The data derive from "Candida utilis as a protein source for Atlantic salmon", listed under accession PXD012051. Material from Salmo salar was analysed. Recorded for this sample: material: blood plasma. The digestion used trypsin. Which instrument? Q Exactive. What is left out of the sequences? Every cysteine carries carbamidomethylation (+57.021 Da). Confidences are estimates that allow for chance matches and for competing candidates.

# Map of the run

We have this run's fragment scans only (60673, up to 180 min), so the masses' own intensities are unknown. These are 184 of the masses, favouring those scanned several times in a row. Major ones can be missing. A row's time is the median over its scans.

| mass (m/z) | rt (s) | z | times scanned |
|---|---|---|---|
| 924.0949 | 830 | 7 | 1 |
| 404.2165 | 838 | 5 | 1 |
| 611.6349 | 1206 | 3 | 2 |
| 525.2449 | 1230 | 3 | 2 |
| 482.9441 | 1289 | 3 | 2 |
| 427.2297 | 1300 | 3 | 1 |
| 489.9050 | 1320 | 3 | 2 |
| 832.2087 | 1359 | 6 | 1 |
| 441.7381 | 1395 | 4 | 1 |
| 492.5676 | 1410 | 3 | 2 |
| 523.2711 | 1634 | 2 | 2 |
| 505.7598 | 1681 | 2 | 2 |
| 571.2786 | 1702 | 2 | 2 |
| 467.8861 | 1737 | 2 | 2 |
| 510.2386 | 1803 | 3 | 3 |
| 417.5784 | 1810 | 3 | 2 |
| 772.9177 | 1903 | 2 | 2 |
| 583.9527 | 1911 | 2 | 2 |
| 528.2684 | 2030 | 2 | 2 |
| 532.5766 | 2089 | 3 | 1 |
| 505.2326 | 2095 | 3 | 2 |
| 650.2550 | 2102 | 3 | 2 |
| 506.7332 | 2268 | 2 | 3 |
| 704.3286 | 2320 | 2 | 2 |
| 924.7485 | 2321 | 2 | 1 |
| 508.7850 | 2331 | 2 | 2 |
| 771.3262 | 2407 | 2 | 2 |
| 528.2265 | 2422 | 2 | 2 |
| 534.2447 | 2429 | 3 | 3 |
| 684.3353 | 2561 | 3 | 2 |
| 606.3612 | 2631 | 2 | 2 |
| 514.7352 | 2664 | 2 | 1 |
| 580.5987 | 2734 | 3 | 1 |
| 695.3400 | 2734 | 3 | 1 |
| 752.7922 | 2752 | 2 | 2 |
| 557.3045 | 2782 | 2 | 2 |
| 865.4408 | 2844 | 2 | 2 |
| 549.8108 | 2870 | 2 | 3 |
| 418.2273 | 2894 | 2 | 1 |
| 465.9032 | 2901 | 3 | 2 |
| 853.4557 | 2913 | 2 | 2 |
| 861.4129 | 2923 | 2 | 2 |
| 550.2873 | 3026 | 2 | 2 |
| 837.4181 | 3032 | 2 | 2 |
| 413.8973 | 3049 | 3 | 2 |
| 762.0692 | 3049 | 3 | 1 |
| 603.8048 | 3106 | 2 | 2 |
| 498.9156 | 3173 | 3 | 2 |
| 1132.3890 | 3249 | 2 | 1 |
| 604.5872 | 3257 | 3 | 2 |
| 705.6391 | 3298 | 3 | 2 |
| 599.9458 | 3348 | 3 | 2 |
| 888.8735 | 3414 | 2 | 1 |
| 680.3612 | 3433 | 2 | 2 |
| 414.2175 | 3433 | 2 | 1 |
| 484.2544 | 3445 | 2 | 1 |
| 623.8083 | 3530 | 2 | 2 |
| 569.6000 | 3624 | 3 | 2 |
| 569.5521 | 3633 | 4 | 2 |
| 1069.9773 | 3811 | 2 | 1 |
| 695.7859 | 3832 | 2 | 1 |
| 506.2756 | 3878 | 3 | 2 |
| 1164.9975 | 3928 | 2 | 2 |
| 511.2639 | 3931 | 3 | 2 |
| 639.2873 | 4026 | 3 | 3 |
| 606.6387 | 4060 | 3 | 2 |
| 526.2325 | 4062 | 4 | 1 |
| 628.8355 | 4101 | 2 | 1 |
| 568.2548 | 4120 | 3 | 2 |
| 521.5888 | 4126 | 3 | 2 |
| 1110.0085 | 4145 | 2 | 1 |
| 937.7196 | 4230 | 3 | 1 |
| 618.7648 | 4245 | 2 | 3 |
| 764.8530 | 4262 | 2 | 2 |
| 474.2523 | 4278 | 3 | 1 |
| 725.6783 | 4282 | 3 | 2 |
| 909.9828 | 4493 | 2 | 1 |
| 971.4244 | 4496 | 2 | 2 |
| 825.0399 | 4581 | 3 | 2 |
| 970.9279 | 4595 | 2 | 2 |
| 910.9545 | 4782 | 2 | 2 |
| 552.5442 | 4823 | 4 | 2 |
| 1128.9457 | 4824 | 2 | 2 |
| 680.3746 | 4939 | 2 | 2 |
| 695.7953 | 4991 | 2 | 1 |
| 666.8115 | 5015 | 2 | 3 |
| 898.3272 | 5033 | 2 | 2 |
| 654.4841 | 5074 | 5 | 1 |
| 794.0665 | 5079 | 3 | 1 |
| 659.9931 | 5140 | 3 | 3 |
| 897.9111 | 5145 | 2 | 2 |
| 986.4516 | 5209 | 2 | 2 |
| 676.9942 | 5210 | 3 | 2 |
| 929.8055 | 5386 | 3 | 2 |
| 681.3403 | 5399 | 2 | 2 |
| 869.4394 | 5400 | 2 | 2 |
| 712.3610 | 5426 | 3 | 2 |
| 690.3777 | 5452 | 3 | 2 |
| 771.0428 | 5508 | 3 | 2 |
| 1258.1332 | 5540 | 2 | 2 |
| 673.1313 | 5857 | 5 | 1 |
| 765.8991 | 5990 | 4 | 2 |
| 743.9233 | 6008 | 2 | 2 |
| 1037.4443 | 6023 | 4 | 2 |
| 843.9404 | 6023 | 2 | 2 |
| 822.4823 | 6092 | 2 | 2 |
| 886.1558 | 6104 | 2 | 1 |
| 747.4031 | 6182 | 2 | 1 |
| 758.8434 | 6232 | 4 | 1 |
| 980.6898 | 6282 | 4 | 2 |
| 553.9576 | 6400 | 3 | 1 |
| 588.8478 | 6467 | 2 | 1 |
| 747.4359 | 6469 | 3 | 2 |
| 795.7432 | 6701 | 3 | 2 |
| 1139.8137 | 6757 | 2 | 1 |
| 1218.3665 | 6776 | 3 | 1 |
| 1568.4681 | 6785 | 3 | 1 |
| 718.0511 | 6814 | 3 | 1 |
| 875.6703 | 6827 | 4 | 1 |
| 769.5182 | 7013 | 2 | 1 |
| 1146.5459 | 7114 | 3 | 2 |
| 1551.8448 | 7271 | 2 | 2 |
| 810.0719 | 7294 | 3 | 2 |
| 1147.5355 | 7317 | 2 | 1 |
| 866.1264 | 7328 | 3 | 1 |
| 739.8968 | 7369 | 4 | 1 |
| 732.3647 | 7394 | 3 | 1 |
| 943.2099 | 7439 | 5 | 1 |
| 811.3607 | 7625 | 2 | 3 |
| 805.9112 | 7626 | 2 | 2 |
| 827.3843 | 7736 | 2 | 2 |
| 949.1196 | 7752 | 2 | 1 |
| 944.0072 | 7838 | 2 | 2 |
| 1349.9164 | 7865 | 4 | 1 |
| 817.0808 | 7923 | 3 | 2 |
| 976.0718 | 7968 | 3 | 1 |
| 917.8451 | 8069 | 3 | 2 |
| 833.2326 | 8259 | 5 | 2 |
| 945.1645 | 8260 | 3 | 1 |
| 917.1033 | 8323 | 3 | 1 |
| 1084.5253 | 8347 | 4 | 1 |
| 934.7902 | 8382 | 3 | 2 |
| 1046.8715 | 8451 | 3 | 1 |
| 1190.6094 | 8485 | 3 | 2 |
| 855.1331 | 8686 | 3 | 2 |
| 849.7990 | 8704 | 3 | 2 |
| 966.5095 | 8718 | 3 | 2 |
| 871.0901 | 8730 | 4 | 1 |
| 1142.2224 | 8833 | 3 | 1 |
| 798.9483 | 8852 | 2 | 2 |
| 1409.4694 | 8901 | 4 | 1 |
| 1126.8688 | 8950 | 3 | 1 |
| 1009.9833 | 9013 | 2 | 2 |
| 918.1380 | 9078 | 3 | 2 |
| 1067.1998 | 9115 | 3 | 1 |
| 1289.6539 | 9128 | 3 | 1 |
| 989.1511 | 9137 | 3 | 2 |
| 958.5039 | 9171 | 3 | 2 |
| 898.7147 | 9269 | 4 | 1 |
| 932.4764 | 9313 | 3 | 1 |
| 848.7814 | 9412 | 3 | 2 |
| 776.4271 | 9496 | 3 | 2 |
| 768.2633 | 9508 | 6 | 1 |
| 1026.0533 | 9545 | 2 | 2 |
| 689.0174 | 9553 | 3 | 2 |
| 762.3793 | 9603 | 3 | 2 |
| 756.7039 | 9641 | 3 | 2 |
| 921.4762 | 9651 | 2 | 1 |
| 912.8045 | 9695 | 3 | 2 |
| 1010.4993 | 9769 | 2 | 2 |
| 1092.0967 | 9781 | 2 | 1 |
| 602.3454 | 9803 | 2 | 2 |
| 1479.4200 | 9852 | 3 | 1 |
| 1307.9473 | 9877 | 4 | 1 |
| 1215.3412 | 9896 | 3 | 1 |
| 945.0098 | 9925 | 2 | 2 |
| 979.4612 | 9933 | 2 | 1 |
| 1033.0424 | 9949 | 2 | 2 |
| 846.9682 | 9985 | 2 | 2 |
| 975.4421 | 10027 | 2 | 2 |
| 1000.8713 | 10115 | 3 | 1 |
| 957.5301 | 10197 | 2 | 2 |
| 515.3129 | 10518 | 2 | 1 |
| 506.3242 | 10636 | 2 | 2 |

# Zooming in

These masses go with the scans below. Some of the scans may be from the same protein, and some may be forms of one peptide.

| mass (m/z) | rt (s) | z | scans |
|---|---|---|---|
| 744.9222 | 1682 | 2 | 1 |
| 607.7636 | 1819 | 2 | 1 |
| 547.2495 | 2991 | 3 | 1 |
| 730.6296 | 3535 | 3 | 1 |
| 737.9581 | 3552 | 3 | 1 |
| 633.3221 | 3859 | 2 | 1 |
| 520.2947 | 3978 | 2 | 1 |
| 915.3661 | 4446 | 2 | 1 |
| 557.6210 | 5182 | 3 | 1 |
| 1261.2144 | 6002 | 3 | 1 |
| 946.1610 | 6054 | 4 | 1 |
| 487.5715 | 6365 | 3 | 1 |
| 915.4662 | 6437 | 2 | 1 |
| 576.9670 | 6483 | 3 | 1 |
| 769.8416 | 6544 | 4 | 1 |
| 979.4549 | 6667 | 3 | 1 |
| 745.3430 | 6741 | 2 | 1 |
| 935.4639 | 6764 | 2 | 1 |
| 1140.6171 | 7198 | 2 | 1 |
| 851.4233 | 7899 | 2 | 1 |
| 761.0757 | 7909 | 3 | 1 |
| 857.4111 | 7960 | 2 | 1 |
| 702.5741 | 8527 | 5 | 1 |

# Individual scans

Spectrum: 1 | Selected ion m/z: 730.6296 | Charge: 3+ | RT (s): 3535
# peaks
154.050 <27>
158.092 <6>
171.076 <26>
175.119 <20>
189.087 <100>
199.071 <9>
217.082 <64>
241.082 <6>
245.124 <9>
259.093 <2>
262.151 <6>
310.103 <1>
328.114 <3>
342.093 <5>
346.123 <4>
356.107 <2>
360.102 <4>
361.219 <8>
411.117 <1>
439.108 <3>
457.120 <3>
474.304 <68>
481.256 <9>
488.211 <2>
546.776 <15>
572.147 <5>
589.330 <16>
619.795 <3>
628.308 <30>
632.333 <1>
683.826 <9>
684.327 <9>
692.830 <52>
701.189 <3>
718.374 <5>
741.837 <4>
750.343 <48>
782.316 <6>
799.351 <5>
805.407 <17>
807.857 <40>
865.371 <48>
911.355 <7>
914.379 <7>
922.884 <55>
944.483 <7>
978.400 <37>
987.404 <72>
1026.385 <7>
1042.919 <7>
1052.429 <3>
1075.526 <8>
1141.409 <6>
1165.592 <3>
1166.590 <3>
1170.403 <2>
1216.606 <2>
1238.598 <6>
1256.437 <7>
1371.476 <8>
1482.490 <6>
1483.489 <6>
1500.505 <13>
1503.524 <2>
Ranked matches: {"SEEDDDDEYMRSEDIVSR": 0.99}
Protein: Complement C3 (LOC106595495, A0A1S3QRL5)
Assigned peaks: 158.092 y1-17, 175.119 y1, 189.087 a2, 199.071 b2-18, 217.082 b2, 241.082 int EE-18, 245.124 y2-17, 259.093 int EE, 262.151 y2, 328.114 b3-18, 342.093 int EDD-18, 346.123 b3, 360.102 int EDD, 361.219 y3, 474.304 y4, 481.256 y8^2+, 488.211 int RSED, 546.776 y9^2+, 589.330 y5, 619.795 y10-17^2+, 628.308 y10^2+, 683.826 y11-18^2+, 684.327 y11-18^2+ iso1, 692.830 y11^2+, 718.374 y6, 741.837 y12-17^2+, 750.343 y12^2+, 799.351 y13-17^2+, 805.407 y7, 807.857 y13^2+, 865.371 y14^2+, 914.379 y15-17^2+, 922.884 y15^2+, 944.483 y8-17, 978.400 y16-18^2+, 987.404 y16^2+, 1042.919 y17-18^2+, 1075.526 y9-17

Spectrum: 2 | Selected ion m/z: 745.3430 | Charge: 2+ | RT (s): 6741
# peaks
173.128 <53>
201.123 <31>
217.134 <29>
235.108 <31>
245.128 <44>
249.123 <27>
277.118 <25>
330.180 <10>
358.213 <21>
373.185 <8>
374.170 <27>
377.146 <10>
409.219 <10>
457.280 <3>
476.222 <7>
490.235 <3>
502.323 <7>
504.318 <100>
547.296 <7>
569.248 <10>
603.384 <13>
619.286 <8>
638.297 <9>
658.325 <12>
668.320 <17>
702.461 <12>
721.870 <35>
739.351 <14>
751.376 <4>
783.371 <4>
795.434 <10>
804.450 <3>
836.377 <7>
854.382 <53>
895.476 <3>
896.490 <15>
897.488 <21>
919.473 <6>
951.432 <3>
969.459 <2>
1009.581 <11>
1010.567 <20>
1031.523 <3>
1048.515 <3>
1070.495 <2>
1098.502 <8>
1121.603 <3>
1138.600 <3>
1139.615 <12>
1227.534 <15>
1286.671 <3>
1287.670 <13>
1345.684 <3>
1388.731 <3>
Ranked matches: {"THGICVADPFEMI": 0.99}
Protein: Complement C3 (LOC106595495, A0A1S3QRL5)
Assigned peaks: 374.170 y3-18, 409.219 b4, 476.222 b9^2+, 569.248 b5, 668.320 b6, 739.351 b7, 836.377 b8-18, 854.382 b8, 951.432 b9, 1098.502 b10, 1227.534 b11

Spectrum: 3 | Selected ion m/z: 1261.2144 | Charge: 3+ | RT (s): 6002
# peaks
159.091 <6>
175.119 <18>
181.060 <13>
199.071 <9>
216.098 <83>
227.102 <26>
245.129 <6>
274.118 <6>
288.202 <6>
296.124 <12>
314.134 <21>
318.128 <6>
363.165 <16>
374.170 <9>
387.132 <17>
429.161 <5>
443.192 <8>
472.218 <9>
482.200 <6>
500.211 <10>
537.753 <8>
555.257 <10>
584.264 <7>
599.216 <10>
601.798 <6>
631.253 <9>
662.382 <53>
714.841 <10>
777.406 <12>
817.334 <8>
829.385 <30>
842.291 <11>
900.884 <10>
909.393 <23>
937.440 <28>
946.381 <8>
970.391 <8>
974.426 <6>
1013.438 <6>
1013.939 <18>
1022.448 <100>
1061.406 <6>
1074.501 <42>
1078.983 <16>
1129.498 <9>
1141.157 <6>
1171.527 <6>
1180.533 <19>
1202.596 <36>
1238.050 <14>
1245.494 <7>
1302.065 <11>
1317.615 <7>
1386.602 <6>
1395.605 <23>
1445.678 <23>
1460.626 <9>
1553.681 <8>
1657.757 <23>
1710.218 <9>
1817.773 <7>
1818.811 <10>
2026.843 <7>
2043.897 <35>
Ranked matches: {"SQFPESWMWEDTTLPECPDQDKHCDSTSVIR": 0.99}
Protein: Complement C3 (LOC106595495, A0A1S3QRL5)
Assigned peaks: 159.091 immonium W, 175.119 y1, 199.071 b2-17, 216.098 b2, 227.102 int PE, 245.129 int FP, 274.118 int SW, 288.202 y2, 296.124 int PES-18, 314.134 int PES, 318.128 int WM, 363.165 b3, 374.170 int FPE, 387.132 int PEC, 443.192 b4-17, 500.211 int PESW, 537.753 y9^2+, 584.264 int PDQDK, 599.216 int PECPD, 601.798 y10^2+, 631.253 int PESWM, 662.382 y6, 714.841 y12-17^2+, 777.406 y7, 817.334 int PESWMW, 829.385 y14^2+, 900.884 y15-17^2+, 909.393 y15^2+, 937.440 y8, 1013.438 y17-18^2+, 1013.939 y17-17^2+, 1022.448 y17^2+, 1074.501 y9, 1078.983 y18^2+, 1129.498 y19^2+, 1171.527 y20-17^2+, 1202.596 y10, 1302.065 y22^2+, 1317.615 y11, 1386.602 y23-17^2+, 1445.678 y12, 1460.626 y24^2+, 1553.681 y25^2+, 1657.757 y14, 1710.218 y28^2+, 1817.773 y15, 2026.843 y17-17, 2043.897 y17

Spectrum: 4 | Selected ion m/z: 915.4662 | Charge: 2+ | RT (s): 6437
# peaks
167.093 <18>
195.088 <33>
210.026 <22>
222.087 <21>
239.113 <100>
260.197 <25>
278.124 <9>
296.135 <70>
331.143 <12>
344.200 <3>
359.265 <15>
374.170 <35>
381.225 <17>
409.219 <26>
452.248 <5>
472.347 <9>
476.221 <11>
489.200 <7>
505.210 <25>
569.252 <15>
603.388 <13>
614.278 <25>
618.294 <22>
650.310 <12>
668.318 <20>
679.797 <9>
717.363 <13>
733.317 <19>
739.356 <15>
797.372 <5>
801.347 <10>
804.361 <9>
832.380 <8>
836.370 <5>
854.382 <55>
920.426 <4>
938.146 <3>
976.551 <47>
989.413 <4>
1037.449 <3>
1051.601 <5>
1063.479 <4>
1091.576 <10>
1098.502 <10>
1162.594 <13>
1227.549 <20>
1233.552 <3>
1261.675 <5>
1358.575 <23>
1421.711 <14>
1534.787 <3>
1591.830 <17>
Against scan 2, the neutral mass is about 340.25 Da heavier. The peaks in common include scan 2's b4, b5, b6, b7, b8, b9^2+, b10 and b11.
Ranked matches: {"THGICVADPFEMIVLK": 0.99}
Protein: Complement C3 (LOC106595495, A0A1S3QRL5)
Assigned peaks: 167.093 int HG-28, 195.088 int HG, 239.113 b2, 260.197 y2, 278.124 b3-18, 296.135 b3, 331.143 int GIC, 344.200 int MIV, 359.265 y3, 374.170 int PFE, 381.225 a4, 409.219 b4, 472.347 y4, 476.221 b9^2+, 489.200 int DPFE, 505.210 int PFEM, 569.252 b5, 603.388 y5, 614.278 b11^2+, 618.294 int PFEMI, 650.310 b6-18, 668.318 b6, 679.797 b12^2+, 717.363 int PFEMIV, 739.356 b7, 836.370 b8-18, 854.382 b8, 976.551 y8, 1091.576 y9, 1098.502 b10, 1227.549 b11, 1261.675 y11, 1358.575 b12, 1421.711 y12, 1534.787 y13, 1591.830 y14

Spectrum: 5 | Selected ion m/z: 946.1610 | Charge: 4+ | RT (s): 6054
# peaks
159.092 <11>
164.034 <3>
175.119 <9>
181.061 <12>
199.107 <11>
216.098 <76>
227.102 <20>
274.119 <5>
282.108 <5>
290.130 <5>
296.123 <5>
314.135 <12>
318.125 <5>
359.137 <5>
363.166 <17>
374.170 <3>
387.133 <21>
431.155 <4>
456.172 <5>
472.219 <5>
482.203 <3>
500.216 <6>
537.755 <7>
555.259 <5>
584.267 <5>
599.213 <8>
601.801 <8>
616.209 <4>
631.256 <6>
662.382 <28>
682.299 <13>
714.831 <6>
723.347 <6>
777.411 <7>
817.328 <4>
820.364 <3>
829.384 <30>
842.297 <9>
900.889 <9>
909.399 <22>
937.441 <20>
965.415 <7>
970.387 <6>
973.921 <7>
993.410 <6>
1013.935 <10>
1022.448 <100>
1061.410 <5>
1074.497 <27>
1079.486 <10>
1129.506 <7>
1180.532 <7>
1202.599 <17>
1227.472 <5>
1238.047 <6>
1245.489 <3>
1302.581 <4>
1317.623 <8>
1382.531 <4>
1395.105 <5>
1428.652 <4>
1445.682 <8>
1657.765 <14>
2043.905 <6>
Same neutral mass as scan 3, at another charge. Recurring here: that scan's y11, y12, y14, y14^2+, y15^2+, y17, y17^2+ and y19^2+.
Ranked matches: {"SQFPESWMWEDTTLPECPDQDKHCDSTSVIR": 0.99}
Protein: Complement C3 (LOC106595495, A0A1S3QRL5)
Assigned peaks: 159.092 immonium W, 175.119 y1, 199.107 int PE-28, 216.098 b2, 227.102 int PE, 274.119 int SW, 290.130 int WM-28, 296.123 int PES-18, 314.135 int PES, 318.125 int WM, 363.166 b3, 374.170 int FPE, 387.133 int PEC, 431.155 int WED, 456.172 int PDQD, 500.216 int PESW, 537.755 y9^2+, 584.267 int PDQDK, 599.213 int PECPD, 601.801 y10^2+, 631.256 int PESWM, 662.382 y6, 714.831 y12-17^2+, 723.347 y12^2+, 777.411 y7, 817.328 int PESWMW, 829.384 y14^2+, 900.889 y15-17^2+, 909.399 y15^2+, 937.441 y8, 965.415 y16-17^2+, 973.921 y16^2+, 993.410 b8, 1013.935 y17-17^2+, 1022.448 y17^2+, 1074.497 y9, 1129.506 y19^2+, 1202.599 y10, 1317.623 y11, 1395.105 y23^2+, 1428.652 y12-17, 1445.682 y12, 1657.765 y14, 2043.905 y17

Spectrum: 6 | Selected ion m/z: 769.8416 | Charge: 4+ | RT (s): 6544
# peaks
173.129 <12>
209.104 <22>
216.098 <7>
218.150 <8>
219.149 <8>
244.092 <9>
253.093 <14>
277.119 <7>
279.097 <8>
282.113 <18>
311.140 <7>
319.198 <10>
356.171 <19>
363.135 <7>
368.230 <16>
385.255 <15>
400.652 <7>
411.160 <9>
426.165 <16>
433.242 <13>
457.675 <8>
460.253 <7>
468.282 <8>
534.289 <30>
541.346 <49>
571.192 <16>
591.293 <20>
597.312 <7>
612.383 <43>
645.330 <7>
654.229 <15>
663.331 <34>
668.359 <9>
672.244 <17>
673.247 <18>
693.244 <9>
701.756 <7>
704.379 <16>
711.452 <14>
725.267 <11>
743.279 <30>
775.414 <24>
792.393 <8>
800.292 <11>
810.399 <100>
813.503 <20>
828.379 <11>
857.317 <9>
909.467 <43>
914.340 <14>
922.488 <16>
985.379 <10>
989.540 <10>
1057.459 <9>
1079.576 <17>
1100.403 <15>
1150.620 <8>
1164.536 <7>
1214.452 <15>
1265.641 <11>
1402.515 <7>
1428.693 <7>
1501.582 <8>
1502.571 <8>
Ranked matches: {"HDTGCTAGGGADNMGVFYDAGLVFETNTAK": 0.99}
Protein: Complement C3 (LOC106595495, A0A1S3QRL5)
Assigned peaks: 216.098 int TN, 218.150 y2, 244.092 int GAD, 253.093 b2, 277.119 int FE, 279.097 int YD, 311.140 int FY, 319.198 y3, 363.135 b7-18^2+, 400.652 b8^2+, 411.160 b4, 426.165 int FYD, 433.242 y4, 457.675 b10^2+, 534.289 y5, 571.192 b5, 645.330 y6-18, 654.229 b6-18, 663.331 y6, 672.244 b6, 673.247 b14^2+, 693.244 b15-17^2+, 701.756 b15^2+, 725.267 b7-18, 743.279 b7, 792.393 y7-18, 800.292 b8, 810.399 y7, 857.317 b9, 909.467 y8, 914.340 b10, 985.379 b11, 1079.576 y10, 1100.403 b12, 1150.620 y11, 1214.452 b13, 1265.641 y12, 1402.515 b15, 1428.693 y13, 1501.582 b16

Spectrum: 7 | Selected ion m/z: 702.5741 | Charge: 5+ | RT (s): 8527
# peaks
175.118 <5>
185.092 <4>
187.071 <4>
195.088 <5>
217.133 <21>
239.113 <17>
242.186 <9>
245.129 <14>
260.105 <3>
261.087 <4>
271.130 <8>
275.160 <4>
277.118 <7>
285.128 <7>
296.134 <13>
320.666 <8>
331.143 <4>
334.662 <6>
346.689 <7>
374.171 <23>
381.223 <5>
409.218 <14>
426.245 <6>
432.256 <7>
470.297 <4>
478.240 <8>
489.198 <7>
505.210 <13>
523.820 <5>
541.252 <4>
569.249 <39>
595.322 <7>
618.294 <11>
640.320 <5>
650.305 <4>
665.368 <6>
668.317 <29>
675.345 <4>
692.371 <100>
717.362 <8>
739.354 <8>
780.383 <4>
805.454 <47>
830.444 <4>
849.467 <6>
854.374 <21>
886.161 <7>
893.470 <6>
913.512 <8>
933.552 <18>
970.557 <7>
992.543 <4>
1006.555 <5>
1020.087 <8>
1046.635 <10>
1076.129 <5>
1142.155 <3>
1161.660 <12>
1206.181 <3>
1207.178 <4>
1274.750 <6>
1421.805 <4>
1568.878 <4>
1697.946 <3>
Compared with scan 4, the neutral mass is about 1678.92 Da heavier. The peaks in common include that scan's b2, b3, b4, b5, b6, b7 and b8.
Ranked matches: {"THGICVADPFEMIVLKEFFIDLKLPYSAVR": 0.99}
Protein: Complement C3 (LOC106595495, A0A1S3QRL5)
Assigned peaks: 175.118 y1, 187.071 int AD, 195.088 int HG, 217.133 int PF-28, 239.113 b2, 242.186 int LK, 245.129 int PF, 260.105 int CV, 261.087 int EM, 277.118 int FE, 285.128 b5^2+, 296.134 b3, 331.143 int GIC, 334.662 b6^2+, 346.689 y6^2+, 374.171 int PFE, 381.223 a4, 409.218 b4, 432.256 y4, 470.297 int VLKE, 489.198 int DPFE, 505.210 int PFEM, 523.820 y9^2+, 541.252 a5, 569.249 b5, 595.322 y5, 618.294 int PFEMI, 640.320 a6, 650.305 b6-18, 668.317 b6, 675.345 y6-17, 692.371 y6, 717.362 int PFEMIV, 739.354 b7, 805.454 y7, 849.467 y14^2+, 854.374 b8, 913.512 y15^2+, 933.552 y8, 1046.635 y9, 1076.129 y18^2+, 1161.660 y10, 1206.181 y20^2+, 1274.750 y11, 1421.805 y12, 1568.878 y13

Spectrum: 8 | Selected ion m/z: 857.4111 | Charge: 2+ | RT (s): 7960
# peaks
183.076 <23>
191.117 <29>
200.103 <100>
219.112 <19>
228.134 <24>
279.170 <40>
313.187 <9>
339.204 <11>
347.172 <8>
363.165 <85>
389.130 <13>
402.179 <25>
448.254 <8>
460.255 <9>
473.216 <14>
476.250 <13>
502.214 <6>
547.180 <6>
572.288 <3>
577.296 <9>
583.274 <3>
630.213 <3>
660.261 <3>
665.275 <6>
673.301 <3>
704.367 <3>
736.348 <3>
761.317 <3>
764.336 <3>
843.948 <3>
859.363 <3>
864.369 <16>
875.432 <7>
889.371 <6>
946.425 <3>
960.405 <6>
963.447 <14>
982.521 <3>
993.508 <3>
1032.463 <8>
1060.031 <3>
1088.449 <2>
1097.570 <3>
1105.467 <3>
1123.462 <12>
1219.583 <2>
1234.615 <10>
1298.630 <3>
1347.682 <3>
Ranked matches: {"AQYITDGDVCIQAFL": 0.99}
Protein: Complement C3 (LOC106595495, A0A1S3QRL5)
Assigned peaks: 183.076 b2-17, 191.117 int AF-28, 200.103 b2, 219.112 int AF, 279.170 y2, 313.187 int IQA, 347.172 int QAF, 363.165 b3, 389.130 int TDGD, 402.179 int CIQ, 448.254 a4, 460.255 y4-18, 473.216 int CIQA, 476.250 b4, 577.296 b5, 864.369 b8, 963.447 b9, 1105.467 b10-18, 1123.462 b10

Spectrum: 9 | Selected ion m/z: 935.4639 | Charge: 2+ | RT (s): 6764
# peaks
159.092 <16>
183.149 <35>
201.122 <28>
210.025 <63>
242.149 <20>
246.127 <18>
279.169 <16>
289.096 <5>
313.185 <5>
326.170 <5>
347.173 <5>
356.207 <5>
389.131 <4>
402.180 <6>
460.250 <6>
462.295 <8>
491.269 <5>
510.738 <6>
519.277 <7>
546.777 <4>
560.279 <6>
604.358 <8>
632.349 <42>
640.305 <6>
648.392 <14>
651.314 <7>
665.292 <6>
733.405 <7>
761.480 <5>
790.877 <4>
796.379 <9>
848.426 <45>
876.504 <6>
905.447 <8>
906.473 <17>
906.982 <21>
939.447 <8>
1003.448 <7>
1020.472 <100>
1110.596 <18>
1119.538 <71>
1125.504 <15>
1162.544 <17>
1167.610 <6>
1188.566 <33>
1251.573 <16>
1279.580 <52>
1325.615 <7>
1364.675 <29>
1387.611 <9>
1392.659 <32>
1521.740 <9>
Relative to scan 8, this peptide measures about 156.11 Da heavier. The peaks in common include that scan's y2. Shifted by that mass: scan 8's b2 to 356.207 (b3 here), b3 to 519.277 (b4 here), b4 to 632.349 (b5 here), b5 to 733.405 (b6 here), b8 to 1020.472 (b9 here).
Ranked matches: {"RAQYITDGDVCIQAFL": 0.99}
Protein: Complement C3 (LOC106595495, A0A1S3QRL5)
Assigned peaks: 242.149 int IQ, 279.169 y2, 313.185 int IQA, 347.173 int QAF, 356.207 b3, 389.131 int TDGD, 402.180 int CIQ, 491.269 a4, 510.738 b9^2+, 519.277 b4, 560.279 b10^2+, 604.358 a5, 632.349 b5, 733.405 b6, 796.379 b14^2+, 848.426 b7, 905.447 b8, 1003.448 b9-17, 1020.472 b9, 1119.538 b10, 1251.573 a11, 1279.580 b11, 1392.659 b12

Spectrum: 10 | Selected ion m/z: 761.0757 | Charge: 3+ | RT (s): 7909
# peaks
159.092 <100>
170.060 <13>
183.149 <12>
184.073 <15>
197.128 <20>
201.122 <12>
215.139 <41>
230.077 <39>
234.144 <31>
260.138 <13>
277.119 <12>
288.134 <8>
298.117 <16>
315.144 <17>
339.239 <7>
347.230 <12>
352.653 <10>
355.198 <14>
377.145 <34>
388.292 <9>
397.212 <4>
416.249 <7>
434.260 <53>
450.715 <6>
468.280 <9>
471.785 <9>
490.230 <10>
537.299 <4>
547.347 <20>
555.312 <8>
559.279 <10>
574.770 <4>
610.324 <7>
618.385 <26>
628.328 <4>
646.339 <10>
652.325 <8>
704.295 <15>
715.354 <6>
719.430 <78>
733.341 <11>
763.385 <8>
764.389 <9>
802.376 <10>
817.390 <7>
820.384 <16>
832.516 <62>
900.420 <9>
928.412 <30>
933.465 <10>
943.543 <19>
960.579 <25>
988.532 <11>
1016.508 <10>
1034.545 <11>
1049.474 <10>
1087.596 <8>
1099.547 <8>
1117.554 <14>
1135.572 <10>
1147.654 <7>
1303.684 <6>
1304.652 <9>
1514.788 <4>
Ranked matches: {"N(+0.98)NFLKDSITTWQITAISLSK": 0.75, "NN(+0.98)FLKDSITTWQITAISLSK": 0.25}
Same sequence; the site is what is uncertain.
Protein: Complement C3 (LOC106595495, A0A1S3QRL5)
Assigned peaks, taking the likeliest candidate: 159.092 immonium W, 197.128 int IT-18, 201.122 int SI, 215.139 int IT, 230.077 b2, 234.144 y2, 260.138 int TW-28, 288.134 int TW, 315.144 int WQ, 347.230 y3, 377.145 b3, 416.249 y4-18, 434.260 y4, 471.785 y9-18^2+, 490.230 b4, 547.347 y5, 559.279 b10-18^2+, 618.385 y6, 652.325 b11-18^2+, 719.430 y7, 733.341 b6, 802.376 b7-18, 820.384 b7, 832.516 y8, 933.465 b8, 943.543 y9-17, 960.579 y9, 1016.508 b9-18, 1117.554 b10-18, 1135.572 b10

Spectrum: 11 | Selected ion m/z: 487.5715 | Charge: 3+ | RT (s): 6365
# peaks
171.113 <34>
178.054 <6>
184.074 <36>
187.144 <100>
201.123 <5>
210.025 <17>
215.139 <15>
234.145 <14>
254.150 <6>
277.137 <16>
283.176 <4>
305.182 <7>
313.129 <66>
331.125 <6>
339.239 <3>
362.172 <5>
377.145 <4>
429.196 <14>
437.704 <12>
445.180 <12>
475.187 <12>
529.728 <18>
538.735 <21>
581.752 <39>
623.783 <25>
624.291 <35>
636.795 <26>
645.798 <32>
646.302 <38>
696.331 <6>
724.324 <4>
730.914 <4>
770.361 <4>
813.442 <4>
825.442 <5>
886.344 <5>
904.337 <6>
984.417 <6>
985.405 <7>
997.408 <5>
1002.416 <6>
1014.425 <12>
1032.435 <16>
Ranked matches: {"AVTISDVITSMASK plus a calcium ion in place of two protons (+37.947 Da), site not determined": 0.40}
Protein: Complement C3 (LOC106595495, A0A1S3QRL5), if the peptide is right
Assigned peaks: 171.113 b2, 234.145 y2, 254.150 b3-18, 305.182 y3, 529.728 y10-18^2+, 538.735 y10^2+, 636.795 y12-18^2+, 645.798 y12^2+, 646.302 y12^2+ iso1, 724.324 b7

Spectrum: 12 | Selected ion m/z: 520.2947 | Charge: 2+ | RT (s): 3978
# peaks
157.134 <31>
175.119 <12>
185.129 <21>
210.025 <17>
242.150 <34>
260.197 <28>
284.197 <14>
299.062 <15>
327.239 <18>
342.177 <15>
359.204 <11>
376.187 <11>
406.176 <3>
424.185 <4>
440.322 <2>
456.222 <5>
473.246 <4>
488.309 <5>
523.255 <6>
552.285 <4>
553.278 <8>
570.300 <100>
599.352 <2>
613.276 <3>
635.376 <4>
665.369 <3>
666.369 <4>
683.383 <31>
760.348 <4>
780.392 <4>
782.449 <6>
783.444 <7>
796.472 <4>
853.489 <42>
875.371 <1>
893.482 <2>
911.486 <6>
Ranked matches: {"KEFFIDLK": 0.90}
Protein: Complement C3 (LOC106595495, A0A1S3QRL5)
Assigned peaks: 260.197 y2, 488.309 y4, 552.285 b4, 635.376 y5, 665.369 b5, 780.392 b6, 782.449 y6, 893.482 b7, 911.486 y7

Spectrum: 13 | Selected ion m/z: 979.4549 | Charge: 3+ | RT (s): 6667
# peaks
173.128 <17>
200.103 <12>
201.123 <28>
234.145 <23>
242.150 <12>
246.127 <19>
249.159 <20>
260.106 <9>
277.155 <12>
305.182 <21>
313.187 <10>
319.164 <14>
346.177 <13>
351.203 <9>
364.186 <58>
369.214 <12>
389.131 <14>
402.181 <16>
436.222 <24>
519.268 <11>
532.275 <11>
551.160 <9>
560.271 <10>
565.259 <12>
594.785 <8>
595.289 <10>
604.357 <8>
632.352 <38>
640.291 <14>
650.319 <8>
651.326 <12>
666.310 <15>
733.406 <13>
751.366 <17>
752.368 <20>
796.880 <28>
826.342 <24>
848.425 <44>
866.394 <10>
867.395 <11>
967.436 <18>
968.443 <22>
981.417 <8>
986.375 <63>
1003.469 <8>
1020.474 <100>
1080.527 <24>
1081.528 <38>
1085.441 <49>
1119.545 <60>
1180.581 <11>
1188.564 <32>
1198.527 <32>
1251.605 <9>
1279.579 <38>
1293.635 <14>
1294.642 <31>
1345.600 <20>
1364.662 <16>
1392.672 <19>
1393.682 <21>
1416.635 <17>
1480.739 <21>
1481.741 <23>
Relative to scan 9, this peptide measures about 1066.43 Da heavier. The peaks in common include scan 9's b5, b6, b7, b9, b10, b10^2+, b11 and b12. Moved by the same mass: that scan's y2 to 1345.600 (y11 here).
Ranked matches: {"RAQYITDGDVCIQAFLVCCTEMASK": 0.99}
Protein: Complement C3 (LOC106595495, A0A1S3QRL5)
Assigned peaks: 200.103 int AQ, 234.145 y2, 242.150 int IQ, 249.159 int YI-28, 260.106 int VC, 277.155 int YI, 305.182 y3, 313.187 int IQA, 389.131 int TDGD, 402.181 int CIQ, 436.222 y4, 519.268 b4, 551.160 int CCTE, 560.271 b10^2+, 565.259 y5, 604.357 a5, 632.352 b5, 640.291 b11^2+, 666.310 y6, 733.406 b6, 826.342 y7, 848.425 b7, 986.375 y8, 1020.474 b9, 1085.441 y9, 1119.545 b10, 1198.527 y10, 1279.579 b11, 1345.600 y11, 1364.662 a12, 1392.672 b12, 1393.682 b12 iso1, 1416.635 y12
Probably co-isolated: SLYISVNVLTDTGSEMVK, charge 2, m/z 978.50; its peaks: 201.123 b2, 364.186 b3, 650.319 y6, 751.366 y7, 866.394 y8, 967.436 y9, 1080.527 y10, 1293.635 y12

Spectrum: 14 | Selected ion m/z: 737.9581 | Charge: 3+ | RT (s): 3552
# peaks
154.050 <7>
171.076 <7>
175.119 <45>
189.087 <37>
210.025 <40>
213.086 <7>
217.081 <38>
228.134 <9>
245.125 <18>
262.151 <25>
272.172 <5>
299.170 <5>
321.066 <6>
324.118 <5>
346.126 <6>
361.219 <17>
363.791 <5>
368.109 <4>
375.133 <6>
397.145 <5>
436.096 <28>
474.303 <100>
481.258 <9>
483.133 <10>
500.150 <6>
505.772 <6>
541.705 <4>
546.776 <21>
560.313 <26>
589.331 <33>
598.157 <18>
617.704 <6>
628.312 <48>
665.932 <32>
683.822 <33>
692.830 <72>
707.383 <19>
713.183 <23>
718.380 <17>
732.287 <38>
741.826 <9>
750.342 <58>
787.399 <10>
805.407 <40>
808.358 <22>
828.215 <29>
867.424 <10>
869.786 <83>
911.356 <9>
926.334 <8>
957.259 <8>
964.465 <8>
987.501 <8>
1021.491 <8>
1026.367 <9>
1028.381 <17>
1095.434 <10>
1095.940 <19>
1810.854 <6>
Compared with scan 1, this peptide measures about 21.99 Da heavier. Shared peaks include scan 1's y5, y6, y7, y8^2+, y9^2+, y10^2+, y11^2+ and y12^2+.
Ranked matches: {"SEEDDDDEYMRSEDIVSR + a sodium ion in place of a proton (+21.982 Da) (site open)": 0.90}
Protein: Complement C3 (LOC106595495, A0A1S3QRL5)
Assigned peaks: 175.119 y1, 189.087 a2, 217.081 b2, 245.125 y2-17, 262.151 y2, 346.126 b3, 361.219 y3, 474.303 y4, 481.258 y8^2+, 483.133 b4, 546.776 y9^2+, 589.331 y5, 598.157 b5, 628.312 y10^2+, 665.932 y16^3+, 683.822 y11-18^2+, 692.830 y11^2+, 713.183 b6, 718.380 y6, 732.287 precursor-17^3+, 741.826 y12-17^2+, 750.342 y12^2+, 787.399 y7-18, 805.407 y7, 828.215 b7, 869.786 b14^2+, 926.334 b15^2+, 957.259 b8

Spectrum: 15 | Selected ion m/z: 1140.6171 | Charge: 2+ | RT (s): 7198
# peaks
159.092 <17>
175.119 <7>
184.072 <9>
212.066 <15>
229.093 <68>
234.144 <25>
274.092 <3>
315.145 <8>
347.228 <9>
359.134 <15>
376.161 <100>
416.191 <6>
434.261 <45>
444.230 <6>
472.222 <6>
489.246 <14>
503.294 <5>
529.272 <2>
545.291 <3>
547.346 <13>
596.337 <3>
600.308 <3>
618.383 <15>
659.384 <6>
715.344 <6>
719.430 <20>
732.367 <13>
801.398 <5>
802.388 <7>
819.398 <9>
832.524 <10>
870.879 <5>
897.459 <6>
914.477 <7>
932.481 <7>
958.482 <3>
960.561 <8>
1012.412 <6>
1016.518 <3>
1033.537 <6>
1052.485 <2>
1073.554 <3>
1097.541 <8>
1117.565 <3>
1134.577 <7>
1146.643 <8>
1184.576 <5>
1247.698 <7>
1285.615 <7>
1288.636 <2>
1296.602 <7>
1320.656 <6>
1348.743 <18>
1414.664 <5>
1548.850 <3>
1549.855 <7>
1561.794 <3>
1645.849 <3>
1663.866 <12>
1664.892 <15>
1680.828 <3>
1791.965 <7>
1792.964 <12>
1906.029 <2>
Ranked matches: {"NNFLKDSITTWQITAISLSK": 0.99}
Protein: Complement C3 (LOC106595495, A0A1S3QRL5)
Assigned peaks: 159.092 immonium W, 212.066 b2-17, 229.093 b2, 234.144 y2, 315.145 int WQ, 347.228 y3, 359.134 b3-17, 376.161 b3, 416.191 int TWQ, 434.261 y4, 472.222 b4-17, 489.246 b4, 503.294 int NFLK, 529.272 int TWQI, 547.346 y5, 600.308 b5-17, 618.383 y6, 715.344 b6-17, 719.430 y7, 732.367 b6, 819.398 b7, 914.477 b8-18, 932.481 b8, 960.561 y9, 1033.537 b9, 1134.577 b10, 1146.643 y10, 1247.698 y11, 1320.656 b11, 1348.743 y12, 1548.850 y14, 1561.794 b13, 1791.965 y16, 1792.964 y16 iso1

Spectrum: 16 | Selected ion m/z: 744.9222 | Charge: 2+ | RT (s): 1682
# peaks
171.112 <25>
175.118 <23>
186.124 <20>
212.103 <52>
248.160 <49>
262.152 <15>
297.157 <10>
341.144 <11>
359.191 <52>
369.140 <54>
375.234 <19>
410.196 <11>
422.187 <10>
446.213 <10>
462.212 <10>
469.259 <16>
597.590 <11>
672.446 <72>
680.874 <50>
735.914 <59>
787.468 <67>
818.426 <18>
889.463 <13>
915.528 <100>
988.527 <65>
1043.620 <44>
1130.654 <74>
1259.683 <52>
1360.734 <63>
Ranked matches: {"KTESKQDALLLSR": 0.99}
Protein: Complement C3 (LOC106595495, A0A1S3QRL5)
Assigned peaks: 175.118 y1, 262.152 y2, 359.191 b3, 375.234 y3, 672.446 y6, 680.874 y12^2+, 735.914 precursor-18^2+, 787.468 y7, 915.528 y8, 1043.620 y9, 1130.654 y10, 1259.683 y11, 1360.734 y12

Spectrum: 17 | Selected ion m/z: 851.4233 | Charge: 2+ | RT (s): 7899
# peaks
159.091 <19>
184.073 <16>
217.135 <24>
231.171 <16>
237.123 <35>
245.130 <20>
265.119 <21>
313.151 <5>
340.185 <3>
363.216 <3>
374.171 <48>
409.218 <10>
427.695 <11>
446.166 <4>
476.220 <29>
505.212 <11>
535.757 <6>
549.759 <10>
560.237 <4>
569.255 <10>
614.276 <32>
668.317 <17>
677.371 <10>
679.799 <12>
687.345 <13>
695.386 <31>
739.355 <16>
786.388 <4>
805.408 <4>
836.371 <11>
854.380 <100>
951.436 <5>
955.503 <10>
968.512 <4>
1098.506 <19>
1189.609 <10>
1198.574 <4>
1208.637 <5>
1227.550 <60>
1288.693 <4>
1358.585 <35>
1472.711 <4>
Relative to scan 4, the neutral mass is about 128.09 Da lighter. The peaks in common include scan 4's b7, b8, b9^2+, b10, b11, b11^2+, b12 and b12^2+.
Ranked matches: {"THGICVADPFEMIVL": 0.99}
Protein: Complement C3 (LOC106595495, A0A1S3QRL5)
Assigned peaks: 217.135 int PF-28, 231.171 y2, 245.130 int PF, 374.171 int PFE, 409.218 b4, 427.695 b8^2+, 476.220 b9^2+, 505.212 int PFEM, 549.759 b10^2+, 569.255 b5, 614.276 b11^2+, 668.317 b6, 679.799 b12^2+, 739.355 b7, 836.371 b8-18, 854.380 b8, 951.436 b9, 1098.506 b10, 1227.550 b11, 1358.585 b12

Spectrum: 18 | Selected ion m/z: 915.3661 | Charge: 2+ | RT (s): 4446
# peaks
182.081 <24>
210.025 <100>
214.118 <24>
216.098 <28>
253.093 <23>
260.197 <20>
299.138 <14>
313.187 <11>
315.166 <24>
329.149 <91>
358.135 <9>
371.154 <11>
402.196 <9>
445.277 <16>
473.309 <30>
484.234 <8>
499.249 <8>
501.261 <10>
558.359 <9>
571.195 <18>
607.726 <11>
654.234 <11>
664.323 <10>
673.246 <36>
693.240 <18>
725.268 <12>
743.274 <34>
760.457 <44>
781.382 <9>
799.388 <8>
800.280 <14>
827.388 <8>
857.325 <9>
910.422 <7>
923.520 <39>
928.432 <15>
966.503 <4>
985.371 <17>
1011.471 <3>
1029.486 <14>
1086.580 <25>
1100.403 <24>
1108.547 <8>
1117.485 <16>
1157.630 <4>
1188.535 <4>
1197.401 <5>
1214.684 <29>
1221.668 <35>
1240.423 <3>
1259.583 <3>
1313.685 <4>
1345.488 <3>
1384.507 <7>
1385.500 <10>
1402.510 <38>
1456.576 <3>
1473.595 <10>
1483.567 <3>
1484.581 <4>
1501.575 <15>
Compared with scan 6, the neutral mass is about 1246.62 Da lighter. The peaks in common include scan 6's b5, b7, b9, b11, b12, b14^2+, b15 and b16.
Ranked matches: {"HDTGCTAGGGADNMGVFY": 0.99}
Protein: Complement C3 (LOC106595495, A0A1S3QRL5)
Assigned peaks: 182.081 y1, 253.093 b2, 329.149 y2, 358.135 int GADN, 571.195 b5, 607.726 b13^2+, 654.234 b6-18, 673.246 b14^2+, 693.240 b15-17^2+, 725.268 b7-18, 743.274 b7, 857.325 b9, 985.371 b11, 1100.403 b12, 1345.488 b14, 1384.507 b15-18, 1385.500 b15-18 iso1, 1402.510 b15, 1483.567 b16-18, 1484.581 b16-18 iso1, 1501.575 b16

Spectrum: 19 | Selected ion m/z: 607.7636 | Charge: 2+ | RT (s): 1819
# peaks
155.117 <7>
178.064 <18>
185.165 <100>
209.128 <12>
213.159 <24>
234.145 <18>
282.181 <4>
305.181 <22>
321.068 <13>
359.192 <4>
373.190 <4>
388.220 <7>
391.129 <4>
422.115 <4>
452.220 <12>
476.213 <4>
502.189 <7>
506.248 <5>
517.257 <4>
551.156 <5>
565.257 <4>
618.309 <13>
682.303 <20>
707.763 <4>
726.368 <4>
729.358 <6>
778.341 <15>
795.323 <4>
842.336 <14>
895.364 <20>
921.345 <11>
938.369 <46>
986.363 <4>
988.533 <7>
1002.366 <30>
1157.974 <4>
Ranked matches: {"LVCCTEM(+15.99)ASK": 0.99}
Protein: Complement C3 (LOC106595495, A0A1S3QRL5)
Assigned peaks: 185.165 a2, 213.159 b2, 234.145 y2, 305.181 y3, 321.068 int CC, 373.190 b3, 388.220 y4-64, 391.129 int CTE, 422.115 int CCT, 452.220 y4, 517.257 y5-64, 551.156 int CCTE, 618.309 y6-64, 682.303 y6, 778.341 y7-64, 842.336 y7, 938.369 y8-64, 1002.366 y8

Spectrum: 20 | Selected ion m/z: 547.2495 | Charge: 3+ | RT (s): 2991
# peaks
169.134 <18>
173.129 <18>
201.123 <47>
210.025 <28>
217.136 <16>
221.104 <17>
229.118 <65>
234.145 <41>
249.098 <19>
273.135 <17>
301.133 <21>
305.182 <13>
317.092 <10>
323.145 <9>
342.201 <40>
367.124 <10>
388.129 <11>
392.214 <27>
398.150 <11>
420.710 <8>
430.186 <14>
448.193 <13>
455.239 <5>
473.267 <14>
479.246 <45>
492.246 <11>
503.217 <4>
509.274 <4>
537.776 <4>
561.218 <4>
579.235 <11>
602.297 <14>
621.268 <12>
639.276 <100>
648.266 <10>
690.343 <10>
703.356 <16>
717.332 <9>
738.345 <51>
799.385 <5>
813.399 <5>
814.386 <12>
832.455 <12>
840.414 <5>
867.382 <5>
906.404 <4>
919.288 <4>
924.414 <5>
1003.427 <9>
Ranked matches: {"VELMENGEVCSSASK": 0.99}
Protein: Complement C3 (LOC106595495, A0A1S3QRL5)
Assigned peaks: 201.123 a2, 229.118 b2, 234.145 y2, 305.182 y3, 342.201 b3, 392.214 y4, 479.246 y5, 503.217 int ELME, 621.268 y6-18, 639.276 y6, 738.345 y7, 867.382 y8, 906.404 y9-18, 924.414 y9

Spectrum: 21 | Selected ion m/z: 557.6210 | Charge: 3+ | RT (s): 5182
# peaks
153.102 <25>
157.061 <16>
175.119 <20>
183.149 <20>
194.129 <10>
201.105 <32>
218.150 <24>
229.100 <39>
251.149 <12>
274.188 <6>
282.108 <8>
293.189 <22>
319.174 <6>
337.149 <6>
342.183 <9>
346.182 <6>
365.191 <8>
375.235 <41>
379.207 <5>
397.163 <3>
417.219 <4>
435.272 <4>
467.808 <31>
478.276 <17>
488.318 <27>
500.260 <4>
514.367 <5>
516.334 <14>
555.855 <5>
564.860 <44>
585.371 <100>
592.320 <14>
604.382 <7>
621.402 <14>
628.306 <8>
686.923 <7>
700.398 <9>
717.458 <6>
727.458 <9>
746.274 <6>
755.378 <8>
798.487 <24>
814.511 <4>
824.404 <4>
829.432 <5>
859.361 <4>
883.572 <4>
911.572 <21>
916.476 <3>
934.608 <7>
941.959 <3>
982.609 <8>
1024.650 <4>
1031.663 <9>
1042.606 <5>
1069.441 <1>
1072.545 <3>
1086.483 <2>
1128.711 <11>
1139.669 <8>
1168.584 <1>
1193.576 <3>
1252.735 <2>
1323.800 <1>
Ranked matches: {"(+43.01)-AILHNYSEDPITVR": 0.90}
Protein: Complement C3 (LOC106595495, A0A1S3QRL5)
Assigned peaks: 175.119 y1, 274.188 y2, 293.189 y5^2+, 365.191 int LHN, 375.235 y3, 478.276 b4, 488.318 y4, 585.371 y5, 592.320 b5, 700.398 y6, 755.378 b6, 824.404 b7-18, 916.476 y8, 1086.483 b9, 1193.576 y10

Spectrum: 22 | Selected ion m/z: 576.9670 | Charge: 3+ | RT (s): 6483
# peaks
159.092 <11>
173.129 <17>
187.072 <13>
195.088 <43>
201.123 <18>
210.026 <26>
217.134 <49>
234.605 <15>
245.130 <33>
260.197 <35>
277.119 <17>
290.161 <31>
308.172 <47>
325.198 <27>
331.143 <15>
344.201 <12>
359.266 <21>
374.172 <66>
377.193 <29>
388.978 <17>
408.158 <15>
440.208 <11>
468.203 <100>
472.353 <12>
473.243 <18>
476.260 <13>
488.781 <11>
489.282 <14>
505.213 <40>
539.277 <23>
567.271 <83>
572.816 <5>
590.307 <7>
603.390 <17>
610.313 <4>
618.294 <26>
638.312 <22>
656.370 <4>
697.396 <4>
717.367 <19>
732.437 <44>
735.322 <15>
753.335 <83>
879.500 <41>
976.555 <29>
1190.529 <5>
Relative to scan 4, the neutral mass is about 101.04 Da lighter. Recurring here: scan 4's y2, y3, y4, y5 and y8. Moved by the same mass: that scan's b4 to 308.172 (b3 here), b5 to 468.203 (b4 here), b6 to 567.271 (b5 here), b7 to 638.312 (b6 here), b8 to 753.335 (b7 here).
Ranked matches: {"HGICVADPFEMIVLK": 0.99}
Protein: Complement C3 (LOC106595495, A0A1S3QRL5)
Assigned peaks: 187.072 int AD, 195.088 b2, 217.134 int PF-28, 234.605 b4^2+, 245.130 int PF, 260.197 y2, 277.119 int FE, 290.161 b3-18, 308.172 b3, 331.143 int GIC, 344.201 int MIV, 359.266 y3, 374.172 int PFE, 408.158 int FEM, 440.208 a4, 468.203 b4, 472.353 y4, 473.243 int EMIV, 488.781 y8^2+, 505.213 int PFEM, 539.277 a5, 567.271 b5, 603.390 y5, 610.313 a6, 618.294 int PFEMI, 638.312 b6, 717.367 int PFEMIV, 732.437 y6, 735.322 b7-18, 753.335 b7, 879.500 y7, 976.555 y8

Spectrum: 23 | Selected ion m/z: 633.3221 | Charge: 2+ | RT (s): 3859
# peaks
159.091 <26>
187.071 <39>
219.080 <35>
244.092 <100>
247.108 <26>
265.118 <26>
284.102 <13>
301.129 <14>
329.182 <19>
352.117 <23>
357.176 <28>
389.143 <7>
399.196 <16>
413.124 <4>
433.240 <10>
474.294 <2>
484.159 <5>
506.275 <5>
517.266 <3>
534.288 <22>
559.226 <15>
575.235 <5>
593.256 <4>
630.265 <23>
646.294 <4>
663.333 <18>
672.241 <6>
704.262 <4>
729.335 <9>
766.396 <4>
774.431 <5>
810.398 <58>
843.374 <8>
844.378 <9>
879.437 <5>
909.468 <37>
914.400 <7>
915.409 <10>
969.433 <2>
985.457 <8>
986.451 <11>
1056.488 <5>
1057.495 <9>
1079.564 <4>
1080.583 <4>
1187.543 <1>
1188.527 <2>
Relative to scan 6, the neutral mass is about 1810.71 Da lighter. Shared peaks include that scan's y4, y5, y6, y7, y8 and y10.
Ranked matches: {"DAGLVFETNTAK": 0.99}
Protein: Complement C3 (LOC106595495, A0A1S3QRL5)
Assigned peaks: 187.071 b2, 244.092 b3, 329.182 a4, 357.176 b4, 433.240 y4, 517.266 y5-17, 534.288 y5, 663.333 y6, 810.398 y7, 909.468 y8, 1079.564 y10

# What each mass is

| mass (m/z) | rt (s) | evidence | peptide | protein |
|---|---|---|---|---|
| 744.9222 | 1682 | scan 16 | KTESKQDALLLSR | Complement C3 (A0A1S3QRL5) |
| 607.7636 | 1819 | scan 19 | LVCCTEM(+15.99)ASK | Complement C3 (A0A1S3QRL5) |
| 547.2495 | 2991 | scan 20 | VELMENGEVCSSASK | Complement C3 (A0A1S3QRL5) |
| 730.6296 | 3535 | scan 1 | SEEDDDDEYMRSEDIVSR | Complement C3 (A0A1S3QRL5) |
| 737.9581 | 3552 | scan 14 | SEEDDDDEYMRSEDIVSR + a sodium ion in place of a proton (+21.982 Da) (site open) | Complement C3 (A0A1S3QRL5) |
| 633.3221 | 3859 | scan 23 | DAGLVFETNTAK | Complement C3 (A0A1S3QRL5) |
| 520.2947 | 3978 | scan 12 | KEFFIDLK | Complement C3 (A0A1S3QRL5) |
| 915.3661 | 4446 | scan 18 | HDTGCTAGGGADNMGVFY | Complement C3 (A0A1S3QRL5) |
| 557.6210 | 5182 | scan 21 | (+43.01)-AILHNYSEDPITVR | Complement C3 (A0A1S3QRL5) |
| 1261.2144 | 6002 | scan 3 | SQFPESWMWEDTTLPECPDQDKHCDSTSVIR | Complement C3 (A0A1S3QRL5) |
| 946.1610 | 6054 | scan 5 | SQFPESWMWEDTTLPECPDQDKHCDSTSVIR | Complement C3 (A0A1S3QRL5) |
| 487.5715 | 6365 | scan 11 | AVTISDVITSMASK with a calcium ion in place of two protons (+37.947 Da) (unlocalised) (only a guess) | Complement C3 (A0A1S3QRL5), if the peptide is right |
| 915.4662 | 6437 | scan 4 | THGICVADPFEMIVLK | Complement C3 (A0A1S3QRL5) |
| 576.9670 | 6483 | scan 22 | HGICVADPFEMIVLK | Complement C3 (A0A1S3QRL5) |
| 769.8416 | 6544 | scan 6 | HDTGCTAGGGADNMGVFYDAGLVFETNTAK | Complement C3 (A0A1S3QRL5) |
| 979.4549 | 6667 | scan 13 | RAQYITDGDVCIQAFLVCCTEMASK | Complement C3 (A0A1S3QRL5) |
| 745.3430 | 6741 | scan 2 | THGICVADPFEMI | Complement C3 (A0A1S3QRL5) |
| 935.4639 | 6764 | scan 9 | RAQYITDGDVCIQAFL | Complement C3 (A0A1S3QRL5) |
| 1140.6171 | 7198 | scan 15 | NNFLKDSITTWQITAISLSK | Complement C3 (A0A1S3QRL5) |
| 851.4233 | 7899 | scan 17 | THGICVADPFEMIVL | Complement C3 (A0A1S3QRL5) |
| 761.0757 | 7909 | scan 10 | N(+0.98)NFLKDSITTWQITAISLSK (site uncertain) | Complement C3 (A0A1S3QRL5) |
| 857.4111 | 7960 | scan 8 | AQYITDGDVCIQAFL | Complement C3 (A0A1S3QRL5) |
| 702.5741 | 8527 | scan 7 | THGICVADPFEMIVLKEFFIDLKLPYSAVR | Complement C3 (A0A1S3QRL5) |

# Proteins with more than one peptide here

- Scans 1, 2, 3, 4, 5, 6, 7, 8, 9, 10, 12, 13, 14, 15, 16, 17, 18, 19, 20, 21, 22 and 23: 19 peptides of Complement C3 (LOC106595495, A0A1S3QRL5). These scans cover residues 624-653, 710-846 and 854-882 of its 1664 residues. Scan 11 may belong here too.